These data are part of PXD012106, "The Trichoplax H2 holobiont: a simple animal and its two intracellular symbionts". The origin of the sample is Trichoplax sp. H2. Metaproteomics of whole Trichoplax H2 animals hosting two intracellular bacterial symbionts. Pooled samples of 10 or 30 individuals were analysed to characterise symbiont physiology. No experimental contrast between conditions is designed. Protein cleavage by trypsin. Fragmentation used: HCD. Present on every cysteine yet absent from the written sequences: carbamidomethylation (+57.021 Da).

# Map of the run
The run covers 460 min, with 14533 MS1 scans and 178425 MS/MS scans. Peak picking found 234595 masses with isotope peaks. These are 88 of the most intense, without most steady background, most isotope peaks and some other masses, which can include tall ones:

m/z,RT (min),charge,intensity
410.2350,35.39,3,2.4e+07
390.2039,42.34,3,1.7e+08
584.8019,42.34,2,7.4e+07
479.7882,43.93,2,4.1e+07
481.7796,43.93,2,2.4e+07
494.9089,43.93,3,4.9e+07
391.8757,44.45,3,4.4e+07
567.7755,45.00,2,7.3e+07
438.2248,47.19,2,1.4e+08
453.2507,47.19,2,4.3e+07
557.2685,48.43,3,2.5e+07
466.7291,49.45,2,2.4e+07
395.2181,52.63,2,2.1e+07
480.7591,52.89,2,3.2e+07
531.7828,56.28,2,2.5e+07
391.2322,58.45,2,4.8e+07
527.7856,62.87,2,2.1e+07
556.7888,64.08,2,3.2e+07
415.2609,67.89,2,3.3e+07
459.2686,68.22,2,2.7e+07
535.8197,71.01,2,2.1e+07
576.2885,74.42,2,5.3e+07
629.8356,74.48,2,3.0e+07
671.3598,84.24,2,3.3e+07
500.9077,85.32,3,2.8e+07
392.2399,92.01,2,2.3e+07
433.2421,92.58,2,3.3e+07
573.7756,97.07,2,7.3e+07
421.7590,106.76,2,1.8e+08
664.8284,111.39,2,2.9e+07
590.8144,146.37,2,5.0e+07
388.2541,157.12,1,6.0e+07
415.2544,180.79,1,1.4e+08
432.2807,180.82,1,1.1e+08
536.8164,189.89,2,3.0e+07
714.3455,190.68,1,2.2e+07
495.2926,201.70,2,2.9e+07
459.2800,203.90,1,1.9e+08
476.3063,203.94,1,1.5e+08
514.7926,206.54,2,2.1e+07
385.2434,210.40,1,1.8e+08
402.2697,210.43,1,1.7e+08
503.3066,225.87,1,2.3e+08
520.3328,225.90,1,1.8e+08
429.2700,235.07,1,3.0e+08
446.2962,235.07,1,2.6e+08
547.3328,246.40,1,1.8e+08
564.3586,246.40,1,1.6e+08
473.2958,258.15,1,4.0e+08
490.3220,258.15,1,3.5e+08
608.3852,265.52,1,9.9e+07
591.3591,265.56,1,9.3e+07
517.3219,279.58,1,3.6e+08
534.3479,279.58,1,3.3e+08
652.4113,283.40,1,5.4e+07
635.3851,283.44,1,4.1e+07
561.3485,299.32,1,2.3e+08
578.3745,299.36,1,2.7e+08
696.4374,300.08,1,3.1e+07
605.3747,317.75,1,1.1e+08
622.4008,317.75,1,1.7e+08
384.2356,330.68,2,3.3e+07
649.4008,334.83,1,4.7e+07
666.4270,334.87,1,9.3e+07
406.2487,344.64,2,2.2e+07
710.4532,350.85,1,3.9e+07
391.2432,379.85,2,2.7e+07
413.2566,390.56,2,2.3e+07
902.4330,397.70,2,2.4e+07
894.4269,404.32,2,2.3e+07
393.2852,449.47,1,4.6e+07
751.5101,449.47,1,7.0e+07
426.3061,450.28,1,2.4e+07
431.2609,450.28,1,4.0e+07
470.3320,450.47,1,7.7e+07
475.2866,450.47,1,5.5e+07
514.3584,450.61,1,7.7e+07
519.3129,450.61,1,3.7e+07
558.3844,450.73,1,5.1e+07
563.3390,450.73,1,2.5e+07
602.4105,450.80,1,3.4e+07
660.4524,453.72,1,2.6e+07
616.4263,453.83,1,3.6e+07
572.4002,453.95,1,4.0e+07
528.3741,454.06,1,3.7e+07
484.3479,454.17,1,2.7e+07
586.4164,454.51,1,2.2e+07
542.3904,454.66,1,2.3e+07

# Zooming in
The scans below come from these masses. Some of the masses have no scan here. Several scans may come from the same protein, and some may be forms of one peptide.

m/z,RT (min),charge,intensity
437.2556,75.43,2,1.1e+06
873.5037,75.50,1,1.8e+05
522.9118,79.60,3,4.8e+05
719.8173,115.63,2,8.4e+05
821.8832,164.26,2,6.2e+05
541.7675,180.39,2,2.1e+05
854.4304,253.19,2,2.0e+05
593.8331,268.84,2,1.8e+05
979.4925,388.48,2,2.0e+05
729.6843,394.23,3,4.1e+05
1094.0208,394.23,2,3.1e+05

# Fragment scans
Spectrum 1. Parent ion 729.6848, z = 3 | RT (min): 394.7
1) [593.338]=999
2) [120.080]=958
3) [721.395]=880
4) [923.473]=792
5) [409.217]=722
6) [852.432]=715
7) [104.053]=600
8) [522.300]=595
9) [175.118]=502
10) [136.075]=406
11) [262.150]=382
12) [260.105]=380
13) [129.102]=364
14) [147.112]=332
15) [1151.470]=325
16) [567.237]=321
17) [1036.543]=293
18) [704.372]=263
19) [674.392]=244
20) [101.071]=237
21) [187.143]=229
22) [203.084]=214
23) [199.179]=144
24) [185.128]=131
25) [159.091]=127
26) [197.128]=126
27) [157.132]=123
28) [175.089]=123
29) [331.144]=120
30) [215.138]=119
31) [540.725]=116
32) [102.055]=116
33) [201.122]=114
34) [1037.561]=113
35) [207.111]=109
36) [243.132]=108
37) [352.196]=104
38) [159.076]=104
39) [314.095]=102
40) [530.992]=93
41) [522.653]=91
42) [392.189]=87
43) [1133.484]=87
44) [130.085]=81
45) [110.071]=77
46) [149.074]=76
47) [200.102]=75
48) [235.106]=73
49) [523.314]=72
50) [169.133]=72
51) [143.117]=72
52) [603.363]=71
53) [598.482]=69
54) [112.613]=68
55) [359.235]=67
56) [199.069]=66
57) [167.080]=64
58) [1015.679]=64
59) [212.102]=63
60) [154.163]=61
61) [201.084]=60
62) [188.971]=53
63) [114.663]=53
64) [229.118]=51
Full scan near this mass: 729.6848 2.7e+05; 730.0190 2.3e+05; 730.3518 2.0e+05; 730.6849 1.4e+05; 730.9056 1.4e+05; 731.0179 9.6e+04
Assignment: FSTGDQIDDTALAMQALFSR (confident)
From: Eukaryotic translation initiation factor 3 subunit F (TRIADDRAFT_51319, B3RIH4, Trichoplax adhaerens)
Interpreted peaks: 175.118 = y1+; 262.150 = y2+; 409.217 = y3+; 522.300 = y4+; 593.338 = y5+; 721.395 = y6+; 852.432 = y7+; 923.473 = y8+; 1036.543 = y9+; 235.106 = b2+; 1151.470 = b11+; 392.189 = y3-NH3+; 704.372 = y6-NH3+; 352.196 = y6-H2O++; 207.111 = a2+; 157.132 = AL-CO internal; 159.076 = TG internal; 175.089 = AM-CO internal; 185.128 = AL internal; 200.102 = QA internal; 201.122 = ID-CO internal; 203.084 = AM internal; 229.118 = ID internal; 260.105 = MQ internal; 331.144 = AMQ internal; 101.071 = imm Q; 104.053 = imm M; 120.080 = imm F

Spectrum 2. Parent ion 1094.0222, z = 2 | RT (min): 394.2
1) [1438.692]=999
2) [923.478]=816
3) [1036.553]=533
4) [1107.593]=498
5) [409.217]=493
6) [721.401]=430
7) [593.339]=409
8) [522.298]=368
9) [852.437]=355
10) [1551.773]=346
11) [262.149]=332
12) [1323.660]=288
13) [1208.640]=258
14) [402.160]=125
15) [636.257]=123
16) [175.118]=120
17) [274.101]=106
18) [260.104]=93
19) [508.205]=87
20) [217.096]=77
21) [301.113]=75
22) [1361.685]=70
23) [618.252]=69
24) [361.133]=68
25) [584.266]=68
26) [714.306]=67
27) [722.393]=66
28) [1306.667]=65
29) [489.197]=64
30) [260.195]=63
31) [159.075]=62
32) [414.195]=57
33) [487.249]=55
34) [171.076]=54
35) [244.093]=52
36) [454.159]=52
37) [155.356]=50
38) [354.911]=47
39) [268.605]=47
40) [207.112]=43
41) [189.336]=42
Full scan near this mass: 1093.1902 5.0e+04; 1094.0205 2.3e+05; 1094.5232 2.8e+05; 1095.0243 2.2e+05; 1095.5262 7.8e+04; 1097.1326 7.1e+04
The same neutral mass as scan 1, in a different charge state and at about the same time. Shared peaks include that scan's y2+, y3+, y4+, y5+, y6+, y7+, y8+ and y9+.
Assignment: FSTGDQIDDTALAMQALFSR (confident)
From: Eukaryotic translation initiation factor 3 subunit F (TRIADDRAFT_51319, B3RIH4, Trichoplax adhaerens)
Interpreted peaks: 175.118 = y1+; 262.149 = y2+; 409.217 = y3+; 522.298 = y4+; 593.339 = y5+; 721.401 = y6+; 852.437 = y7+; 923.478 = y8+; 1036.553 = y9+; 1107.593 = y10+; 1208.640 = y11+; 1323.660 = y12+; 1438.692 = y13+; 1551.773 = y14+; 508.205 = b5+; 636.257 = b6+; 217.096 = b2-H2O+; 618.252 = b6-H2O+; 207.112 = a2+; 159.075 = TG internal; 244.093 = DQ internal; 260.104 = MQ internal; 274.101 = TGD internal; 301.113 = GDQ internal; 361.133 = STGD internal; 402.160 = TGDQ internal; 414.195 = GDQI internal

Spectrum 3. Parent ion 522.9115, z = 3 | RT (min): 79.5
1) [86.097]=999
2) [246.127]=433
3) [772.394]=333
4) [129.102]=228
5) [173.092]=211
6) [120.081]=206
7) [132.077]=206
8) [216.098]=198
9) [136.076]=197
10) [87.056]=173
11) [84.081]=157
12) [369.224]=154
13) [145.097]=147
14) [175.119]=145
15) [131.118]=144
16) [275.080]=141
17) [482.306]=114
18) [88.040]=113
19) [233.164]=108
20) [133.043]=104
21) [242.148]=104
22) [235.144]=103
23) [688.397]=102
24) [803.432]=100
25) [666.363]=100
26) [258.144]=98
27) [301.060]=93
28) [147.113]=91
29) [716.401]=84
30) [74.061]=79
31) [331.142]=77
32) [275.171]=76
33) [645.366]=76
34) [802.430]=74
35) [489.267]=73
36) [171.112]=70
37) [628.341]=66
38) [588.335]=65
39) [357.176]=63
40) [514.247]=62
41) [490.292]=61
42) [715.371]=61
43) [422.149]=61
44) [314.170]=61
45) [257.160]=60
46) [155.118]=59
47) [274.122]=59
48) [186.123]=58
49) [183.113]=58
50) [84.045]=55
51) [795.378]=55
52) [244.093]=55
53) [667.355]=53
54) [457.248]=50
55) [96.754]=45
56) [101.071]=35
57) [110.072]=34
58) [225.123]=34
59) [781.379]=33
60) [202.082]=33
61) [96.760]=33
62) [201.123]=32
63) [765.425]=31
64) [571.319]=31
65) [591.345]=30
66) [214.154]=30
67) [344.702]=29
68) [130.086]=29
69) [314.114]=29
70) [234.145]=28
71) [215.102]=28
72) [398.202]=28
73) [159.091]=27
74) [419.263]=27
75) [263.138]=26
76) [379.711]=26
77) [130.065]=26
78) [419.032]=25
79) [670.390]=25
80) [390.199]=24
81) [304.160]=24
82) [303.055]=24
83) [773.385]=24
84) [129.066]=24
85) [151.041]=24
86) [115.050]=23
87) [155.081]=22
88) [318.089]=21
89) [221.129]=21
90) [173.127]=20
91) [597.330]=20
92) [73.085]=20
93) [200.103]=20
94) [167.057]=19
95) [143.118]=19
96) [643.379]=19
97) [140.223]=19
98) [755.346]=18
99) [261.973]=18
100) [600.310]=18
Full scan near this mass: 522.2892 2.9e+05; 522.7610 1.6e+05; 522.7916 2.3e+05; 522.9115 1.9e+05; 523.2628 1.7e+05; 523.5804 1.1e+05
Assignment: NCFIDDNPTASGKK (confident)
From: Eukaryotic translation initiation factor 3 subunit F (TRIADDRAFT_51319, B3RIH4, Trichoplax adhaerens)
Interpreted peaks: 147.113 = y1+; 74.061 = y1++; 419.263 = y4+; 490.292 = y5+; 591.345 = y6+; 688.397 = y7+; 344.702 = y7++; 275.080 = b2+; 422.149 = b3+; 129.102 = y1-H2O+; 130.086 = y1-NH3+; 670.390 = y7-H2O+; 87.056 = a1+; 216.098 = ASG internal; 357.176 = PTAS internal; 84.081 = imm K-NH3; 86.097 = imm L/I; 88.040 = imm D; 120.081 = imm F; 133.043 = imm C(cam)
Likely also present: CLGSGPGLER, 2+, precursor 523.26. Ions: 175.119 = y1+; 274.122 = b2+; 304.160 = y2+; 331.142 = b3+; 571.319 = y5+; 628.341 = y6+; 715.371 = y7+; 772.394 = y8+

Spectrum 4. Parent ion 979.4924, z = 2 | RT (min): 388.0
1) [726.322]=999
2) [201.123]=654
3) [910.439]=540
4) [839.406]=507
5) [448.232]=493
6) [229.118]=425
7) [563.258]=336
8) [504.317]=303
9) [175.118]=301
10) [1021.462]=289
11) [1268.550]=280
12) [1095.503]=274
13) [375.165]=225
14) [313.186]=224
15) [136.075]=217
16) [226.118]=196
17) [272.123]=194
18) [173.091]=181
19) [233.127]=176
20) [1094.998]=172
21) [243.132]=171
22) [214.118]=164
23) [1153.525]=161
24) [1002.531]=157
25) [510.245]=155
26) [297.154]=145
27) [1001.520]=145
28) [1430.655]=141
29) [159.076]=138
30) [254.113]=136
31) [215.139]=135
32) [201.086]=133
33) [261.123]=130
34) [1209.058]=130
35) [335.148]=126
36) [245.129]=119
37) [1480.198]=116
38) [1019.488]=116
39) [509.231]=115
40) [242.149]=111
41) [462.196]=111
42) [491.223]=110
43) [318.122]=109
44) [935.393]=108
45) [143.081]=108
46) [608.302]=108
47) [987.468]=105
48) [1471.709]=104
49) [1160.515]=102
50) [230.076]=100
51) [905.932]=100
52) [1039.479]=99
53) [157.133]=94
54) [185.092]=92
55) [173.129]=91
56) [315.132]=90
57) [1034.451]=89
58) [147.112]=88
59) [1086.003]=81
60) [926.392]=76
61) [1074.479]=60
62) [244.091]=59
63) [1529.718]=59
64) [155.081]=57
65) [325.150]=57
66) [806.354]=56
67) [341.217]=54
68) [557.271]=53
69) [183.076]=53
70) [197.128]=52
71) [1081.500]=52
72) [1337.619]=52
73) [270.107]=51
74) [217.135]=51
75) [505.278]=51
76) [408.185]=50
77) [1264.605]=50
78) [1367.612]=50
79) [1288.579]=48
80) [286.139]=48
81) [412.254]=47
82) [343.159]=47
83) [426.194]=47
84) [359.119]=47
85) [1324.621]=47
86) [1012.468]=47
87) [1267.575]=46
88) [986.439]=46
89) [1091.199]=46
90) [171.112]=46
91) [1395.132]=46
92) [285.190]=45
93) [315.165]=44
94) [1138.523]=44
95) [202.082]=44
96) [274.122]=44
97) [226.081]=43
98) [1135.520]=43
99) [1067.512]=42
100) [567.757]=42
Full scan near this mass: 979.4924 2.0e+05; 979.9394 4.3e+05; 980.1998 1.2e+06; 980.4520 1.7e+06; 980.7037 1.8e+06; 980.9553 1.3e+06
Assignment: SNIM[Oxidation]TYINNNFTLQLR (probable)
From: guanylate cyclase (TRIADDRAFT_24043, B3RTK0, Trichoplax adhaerens)
Interpreted peaks: 175.118 = y1+; 202.082 = b2+; 315.165 = b3+; 462.196 = b4+; 563.258 = b5+; 726.322 = b6+; 839.406 = b7+; 297.154 = b3-H2O+; 136.075 = imm Y

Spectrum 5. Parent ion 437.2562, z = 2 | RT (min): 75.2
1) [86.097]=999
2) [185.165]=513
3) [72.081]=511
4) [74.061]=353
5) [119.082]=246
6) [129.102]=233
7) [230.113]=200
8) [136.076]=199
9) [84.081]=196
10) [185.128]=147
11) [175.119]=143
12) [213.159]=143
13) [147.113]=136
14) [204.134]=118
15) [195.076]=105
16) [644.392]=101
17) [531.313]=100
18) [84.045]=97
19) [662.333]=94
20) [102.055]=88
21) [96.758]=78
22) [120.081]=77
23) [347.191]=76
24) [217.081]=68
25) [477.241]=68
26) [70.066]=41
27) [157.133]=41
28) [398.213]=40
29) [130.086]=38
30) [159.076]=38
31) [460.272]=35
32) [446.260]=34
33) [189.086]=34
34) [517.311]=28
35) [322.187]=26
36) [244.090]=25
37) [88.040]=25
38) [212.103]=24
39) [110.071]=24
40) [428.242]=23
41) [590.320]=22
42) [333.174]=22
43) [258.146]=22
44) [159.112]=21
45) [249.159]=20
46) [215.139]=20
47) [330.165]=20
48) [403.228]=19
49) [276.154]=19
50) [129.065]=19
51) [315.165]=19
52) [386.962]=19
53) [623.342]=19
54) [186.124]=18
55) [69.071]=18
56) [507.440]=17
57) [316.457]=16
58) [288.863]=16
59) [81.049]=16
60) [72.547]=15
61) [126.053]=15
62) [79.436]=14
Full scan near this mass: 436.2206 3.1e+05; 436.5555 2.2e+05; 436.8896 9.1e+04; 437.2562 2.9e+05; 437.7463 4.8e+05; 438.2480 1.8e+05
Assignment: TQLALAEK (confident)
From: Eukaryotic translation initiation factor 3 subunit F (TRIADDRAFT_51319, B3RIH4, Trichoplax adhaerens)
Interpreted peaks: 147.113 = y1+; 276.154 = y2+; 347.191 = y3+; 460.272 = y4+; 531.313 = y5+; 644.392 = y6+; 230.113 = b2+; 129.102 = y1-H2O+; 130.086 = y1-NH3+; 258.146 = y2-H2O+; 330.165 = y3-NH3+; 212.103 = b2-H2O+; 74.061 = a1+; 428.242 = parent-H2O++; 84.045 = imm E-H2O; 84.081 = imm K-NH3; 86.097 = imm L/I; 102.055 = imm E

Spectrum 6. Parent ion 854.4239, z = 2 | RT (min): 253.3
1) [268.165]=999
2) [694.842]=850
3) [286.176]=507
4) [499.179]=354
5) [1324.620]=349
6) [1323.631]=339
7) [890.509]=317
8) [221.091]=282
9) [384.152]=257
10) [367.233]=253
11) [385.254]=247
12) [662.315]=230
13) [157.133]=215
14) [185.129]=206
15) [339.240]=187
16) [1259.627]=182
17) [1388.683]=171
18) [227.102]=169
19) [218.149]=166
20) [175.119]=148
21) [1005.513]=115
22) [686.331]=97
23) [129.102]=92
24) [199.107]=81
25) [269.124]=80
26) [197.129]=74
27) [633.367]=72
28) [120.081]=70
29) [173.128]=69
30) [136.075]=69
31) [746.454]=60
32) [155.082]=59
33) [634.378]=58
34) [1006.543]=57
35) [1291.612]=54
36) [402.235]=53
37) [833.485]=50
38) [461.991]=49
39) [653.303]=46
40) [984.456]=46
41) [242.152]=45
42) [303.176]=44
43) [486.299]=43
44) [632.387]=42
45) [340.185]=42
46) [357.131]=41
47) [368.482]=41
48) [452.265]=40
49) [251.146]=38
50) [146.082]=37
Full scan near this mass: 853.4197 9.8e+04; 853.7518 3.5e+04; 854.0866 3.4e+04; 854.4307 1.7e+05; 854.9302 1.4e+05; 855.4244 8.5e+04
Assignment: YGVPGNDN[Deamidated]GSIFTPIR (likely); YGVPGN[Deamidated]DNGSIFTPIR (unlikely)
From: Eukaryotic translation initiation factor 3 subunit F (TRIADDRAFT_51319, B3RIH4, Trichoplax adhaerens)
Interpreted peaks (top candidate): 175.119 = y1+; 385.254 = y3+; 486.299 = y4+; 633.367 = y5+; 746.454 = y6+; 833.485 = y7+; 890.509 = y8+; 1291.612 = y12+; 1388.683 = y13+; 694.842 = y13++; 221.091 = b2+; 686.331 = y13-NH3++; 269.124 = PGN internal; 384.152 = PGND internal; 499.179 = PGNDN[Deamidated] internal; 120.081 = imm F; 136.075 = imm Y

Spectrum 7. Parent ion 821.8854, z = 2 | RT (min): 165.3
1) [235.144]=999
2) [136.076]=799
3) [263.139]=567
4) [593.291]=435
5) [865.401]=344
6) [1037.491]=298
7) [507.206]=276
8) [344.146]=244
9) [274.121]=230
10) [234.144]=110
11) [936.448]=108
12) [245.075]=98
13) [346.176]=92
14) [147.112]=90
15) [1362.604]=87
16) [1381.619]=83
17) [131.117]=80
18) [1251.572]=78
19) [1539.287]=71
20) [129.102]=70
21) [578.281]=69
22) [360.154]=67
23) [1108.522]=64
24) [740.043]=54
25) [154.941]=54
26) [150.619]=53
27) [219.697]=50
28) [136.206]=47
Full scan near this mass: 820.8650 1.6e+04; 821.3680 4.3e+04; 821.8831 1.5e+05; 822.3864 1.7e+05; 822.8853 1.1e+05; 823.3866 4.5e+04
Assignment: YVEDVTAGNTPFDSK (confident)
From: Eukaryotic translation initiation factor 3 subunit F (TRIADDRAFT_51319, B3RIH4, Trichoplax adhaerens)
Interpreted peaks: 147.112 = y1+; 234.144 = y2+; 593.291 = y5+; 865.401 = y8+; 1037.491 = y10+; 1251.572 = y12+; 263.139 = b2+; 507.206 = b4+; 129.102 = y1-H2O+; 1362.604 = y13-H2O+; 235.144 = a2+; 245.075 = ED internal; 344.146 = VED internal; 346.176 = TPF internal; 360.154 = PFD internal; 136.076 = imm Y

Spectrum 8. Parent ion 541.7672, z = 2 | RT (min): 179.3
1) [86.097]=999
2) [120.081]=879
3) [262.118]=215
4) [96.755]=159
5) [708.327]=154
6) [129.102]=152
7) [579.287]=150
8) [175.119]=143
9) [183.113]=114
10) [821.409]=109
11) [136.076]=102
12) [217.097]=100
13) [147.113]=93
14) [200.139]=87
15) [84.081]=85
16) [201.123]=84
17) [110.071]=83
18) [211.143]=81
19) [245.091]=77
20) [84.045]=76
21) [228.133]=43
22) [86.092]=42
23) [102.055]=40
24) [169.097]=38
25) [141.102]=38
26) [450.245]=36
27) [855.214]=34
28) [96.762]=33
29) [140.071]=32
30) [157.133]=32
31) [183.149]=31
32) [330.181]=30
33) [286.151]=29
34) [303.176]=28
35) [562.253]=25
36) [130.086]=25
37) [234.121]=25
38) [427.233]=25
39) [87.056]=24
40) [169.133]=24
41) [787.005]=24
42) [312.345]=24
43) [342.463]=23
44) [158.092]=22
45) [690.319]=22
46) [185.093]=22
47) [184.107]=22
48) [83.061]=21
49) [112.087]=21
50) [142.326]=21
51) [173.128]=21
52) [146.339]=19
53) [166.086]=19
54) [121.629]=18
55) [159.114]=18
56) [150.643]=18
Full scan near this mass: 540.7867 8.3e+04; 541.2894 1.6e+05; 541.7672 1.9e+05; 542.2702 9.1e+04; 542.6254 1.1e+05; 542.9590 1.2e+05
Assignment: FNLEEFQR (confident)
From: Eukaryotic translation initiation factor 3 subunit F (TRIADDRAFT_51319, B3RIH4, Trichoplax adhaerens)
Interpreted peaks: 175.119 = y1+; 303.176 = y2+; 450.245 = y3+; 579.287 = y4+; 708.327 = y5+; 821.409 = y6+; 262.118 = b2+; 158.092 = y1-NH3+; 286.151 = y2-NH3+; 690.319 = y5-H2O+; 245.091 = b2-NH3+; 234.121 = a2+; 200.139 = NL-CO internal; 228.133 = NL internal; 84.045 = imm E-H2O; 86.097 = imm L/I; 87.056 = imm N; 102.055 = imm E; 112.087 = imm R-NH3; 120.081 = imm F

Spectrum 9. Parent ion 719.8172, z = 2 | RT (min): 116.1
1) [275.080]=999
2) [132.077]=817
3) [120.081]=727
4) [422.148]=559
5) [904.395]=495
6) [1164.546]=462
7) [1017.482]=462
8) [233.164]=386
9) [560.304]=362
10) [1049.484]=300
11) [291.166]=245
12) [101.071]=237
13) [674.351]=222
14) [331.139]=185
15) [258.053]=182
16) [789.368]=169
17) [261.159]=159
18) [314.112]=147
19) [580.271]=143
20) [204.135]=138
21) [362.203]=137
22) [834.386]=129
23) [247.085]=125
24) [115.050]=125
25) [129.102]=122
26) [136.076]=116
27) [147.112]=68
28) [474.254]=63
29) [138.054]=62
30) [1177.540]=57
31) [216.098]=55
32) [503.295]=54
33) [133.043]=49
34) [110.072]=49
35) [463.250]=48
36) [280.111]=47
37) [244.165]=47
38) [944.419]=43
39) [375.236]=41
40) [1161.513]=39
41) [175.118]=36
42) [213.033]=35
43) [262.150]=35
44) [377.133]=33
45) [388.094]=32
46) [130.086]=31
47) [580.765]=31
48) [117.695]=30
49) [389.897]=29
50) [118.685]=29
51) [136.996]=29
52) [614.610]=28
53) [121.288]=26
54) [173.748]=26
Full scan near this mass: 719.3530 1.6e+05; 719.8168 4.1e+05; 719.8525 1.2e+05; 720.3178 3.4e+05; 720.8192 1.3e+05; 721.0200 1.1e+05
Relative to scan 3, the neutral mass is about 128.09 Da lighter. The peaks in common include scan 3's b2+, b3+ and y1+. Shifted by that mass: scan 3's y4+ to 291.166 (y3+ here), y5+ to 362.203 (y4+ here), y6+ to 463.250 (y5+ here), y7+ to 560.304 (y6+ here).
Assignment: NCFIDDNPTASGK (confident)
From: Eukaryotic translation initiation factor 3 subunit F (TRIADDRAFT_51319, B3RIH4, Trichoplax adhaerens)
Interpreted peaks: 147.112 = y1+; 204.135 = y2+; 291.166 = y3+; 362.203 = y4+; 463.250 = y5+; 560.304 = y6+; 674.351 = y7+; 789.368 = y8+; 904.395 = y9+; 1017.482 = y10+; 1164.546 = y11+; 275.080 = b2+; 422.148 = b3+; 129.102 = y1-H2O+; 130.086 = y1-NH3+; 258.053 = b2-NH3+; 247.085 = a2+; 216.098 = ASG internal; 120.081 = imm F; 133.043 = imm C(cam)
Likely also present: FLQSQDTDQLSR, 2+, precursor 719.35. Ions: 175.118 = y1+; 261.159 = b2+; 262.150 = y2+; 375.236 = y3+; 503.295 = y4+; 1049.484 = y9+; 1177.540 = y10+

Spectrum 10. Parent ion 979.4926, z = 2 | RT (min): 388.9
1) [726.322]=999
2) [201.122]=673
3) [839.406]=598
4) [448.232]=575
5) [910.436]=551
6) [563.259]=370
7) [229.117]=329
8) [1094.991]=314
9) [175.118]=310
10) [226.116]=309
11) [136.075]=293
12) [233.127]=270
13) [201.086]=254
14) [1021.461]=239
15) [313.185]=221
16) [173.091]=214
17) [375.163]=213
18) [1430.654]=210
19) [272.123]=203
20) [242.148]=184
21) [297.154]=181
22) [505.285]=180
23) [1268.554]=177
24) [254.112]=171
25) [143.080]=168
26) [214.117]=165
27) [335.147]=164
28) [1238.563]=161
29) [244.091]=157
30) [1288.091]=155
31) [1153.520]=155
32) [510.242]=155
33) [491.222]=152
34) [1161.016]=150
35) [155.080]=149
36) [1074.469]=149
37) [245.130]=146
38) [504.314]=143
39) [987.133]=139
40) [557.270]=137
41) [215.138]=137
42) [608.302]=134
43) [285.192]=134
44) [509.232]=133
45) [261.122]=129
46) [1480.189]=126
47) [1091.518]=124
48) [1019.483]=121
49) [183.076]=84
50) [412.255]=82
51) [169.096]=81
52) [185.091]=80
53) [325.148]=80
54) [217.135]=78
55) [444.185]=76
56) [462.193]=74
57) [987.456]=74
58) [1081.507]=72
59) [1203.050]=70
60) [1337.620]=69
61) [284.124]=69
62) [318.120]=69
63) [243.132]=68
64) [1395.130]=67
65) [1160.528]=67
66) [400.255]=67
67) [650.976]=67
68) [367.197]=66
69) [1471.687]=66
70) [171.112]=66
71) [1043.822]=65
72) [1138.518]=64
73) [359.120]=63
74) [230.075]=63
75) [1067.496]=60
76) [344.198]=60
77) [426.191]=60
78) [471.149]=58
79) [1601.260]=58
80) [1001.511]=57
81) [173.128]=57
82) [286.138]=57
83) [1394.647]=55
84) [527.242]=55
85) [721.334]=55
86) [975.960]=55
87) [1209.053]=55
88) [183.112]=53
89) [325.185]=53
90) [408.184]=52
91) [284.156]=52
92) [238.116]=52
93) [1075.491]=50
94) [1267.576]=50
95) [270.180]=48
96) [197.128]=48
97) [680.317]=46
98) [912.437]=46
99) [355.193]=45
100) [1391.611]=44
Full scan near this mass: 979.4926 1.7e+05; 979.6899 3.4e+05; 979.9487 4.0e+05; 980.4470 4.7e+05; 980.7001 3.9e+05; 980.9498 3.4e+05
The same precursor as scan 4. Shared peaks include scan 4's b5+, b6+, b7+ and y1+.
Assignment: SNIM[Oxidation]TYINNNFTLQLR (possible)
From: guanylate cyclase (TRIADDRAFT_24043, B3RTK0, Trichoplax adhaerens), if the peptide is right
Interpreted peaks: 175.118 = y1+; 563.259 = b5+; 726.322 = b6+; 839.406 = b7+; 1067.496 = b9+; 297.154 = b3-H2O+; 136.075 = imm Y

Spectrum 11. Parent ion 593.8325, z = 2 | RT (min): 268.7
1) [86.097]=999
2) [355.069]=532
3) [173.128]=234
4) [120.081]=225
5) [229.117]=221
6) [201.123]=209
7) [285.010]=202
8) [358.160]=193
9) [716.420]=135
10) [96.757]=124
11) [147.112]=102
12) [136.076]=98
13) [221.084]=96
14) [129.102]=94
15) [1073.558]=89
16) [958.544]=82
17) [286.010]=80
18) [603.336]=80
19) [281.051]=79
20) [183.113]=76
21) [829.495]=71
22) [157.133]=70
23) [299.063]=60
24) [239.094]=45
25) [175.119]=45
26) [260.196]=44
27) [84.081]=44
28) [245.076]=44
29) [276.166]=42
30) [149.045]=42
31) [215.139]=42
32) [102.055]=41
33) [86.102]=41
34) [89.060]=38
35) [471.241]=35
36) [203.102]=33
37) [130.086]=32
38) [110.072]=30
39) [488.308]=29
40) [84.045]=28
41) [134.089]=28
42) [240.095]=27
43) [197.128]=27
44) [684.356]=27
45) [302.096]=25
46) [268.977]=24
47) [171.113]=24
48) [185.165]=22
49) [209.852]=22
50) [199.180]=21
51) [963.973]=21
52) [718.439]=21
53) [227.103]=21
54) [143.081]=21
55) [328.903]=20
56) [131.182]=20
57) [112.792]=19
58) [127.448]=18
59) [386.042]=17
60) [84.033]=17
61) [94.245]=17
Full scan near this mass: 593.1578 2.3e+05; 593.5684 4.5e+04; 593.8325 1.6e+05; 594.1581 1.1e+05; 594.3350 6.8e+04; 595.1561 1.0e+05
Assignment: IDELLDEVLK (confident)
From: Eukaryotic translation initiation factor 3 subunit F (TRIADDRAFT_51319, B3RIH4, Trichoplax adhaerens)
Interpreted peaks: 147.112 = y1+; 260.196 = y2+; 488.308 = y4+; 603.336 = y5+; 716.420 = y6+; 829.495 = y7+; 958.544 = y8+; 1073.558 = y9+; 229.117 = b2+; 358.160 = b3+; 471.241 = b4+; 129.102 = y1-H2O+; 130.086 = y1-NH3+; 201.123 = a2+; 245.076 = DE internal; 84.045 = imm E-H2O; 84.081 = imm K-NH3; 86.097 = imm L/I; 102.055 = imm E

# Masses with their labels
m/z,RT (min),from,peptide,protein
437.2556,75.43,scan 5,TQLALAEK,Eukaryotic translation initiation factor 3 subunit F (B3RIH4)
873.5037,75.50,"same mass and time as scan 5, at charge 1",TQLALAEK,Eukaryotic translation initiation factor 3 subunit F (B3RIH4)
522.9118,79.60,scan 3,NCFIDDNPTASGKK,Eukaryotic translation initiation factor 3 subunit F (B3RIH4)
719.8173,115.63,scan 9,NCFIDDNPTASGK,Eukaryotic translation initiation factor 3 subunit F (B3RIH4)
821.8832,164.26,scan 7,YVEDVTAGNTPFDSK,Eukaryotic translation initiation factor 3 subunit F (B3RIH4)
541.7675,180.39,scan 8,FNLEEFQR,Eukaryotic translation initiation factor 3 subunit F (B3RIH4)
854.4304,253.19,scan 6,YGVPGNDN[Deamidated]GSIFTPIR (uncertain),Eukaryotic translation initiation factor 3 subunit F (B3RIH4)
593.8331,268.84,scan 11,IDELLDEVLK,Eukaryotic translation initiation factor 3 subunit F (B3RIH4)
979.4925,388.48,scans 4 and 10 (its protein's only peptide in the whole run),SNIM[Oxidation]TYINNNFTLQLR,guanylate cyclase (B3RTK0) (rests on one peptide)
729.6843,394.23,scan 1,FSTGDQIDDTALAMQALFSR,Eukaryotic translation initiation factor 3 subunit F (B3RIH4)
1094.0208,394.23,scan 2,FSTGDQIDDTALAMQALFSR,Eukaryotic translation initiation factor 3 subunit F (B3RIH4)

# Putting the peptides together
- Scans 1, 2, 3, 5, 6, 7, 8, 9 and 11: 8 peptides of Eukaryotic translation initiation factor 3 subunit F (TRIADDRAFT_51319, B3RIH4, Trichoplax adhaerens). These scans cover residues 52-65, 67-74, 92-111, 145-160, 202-226 and 269-276 of its 281 residues.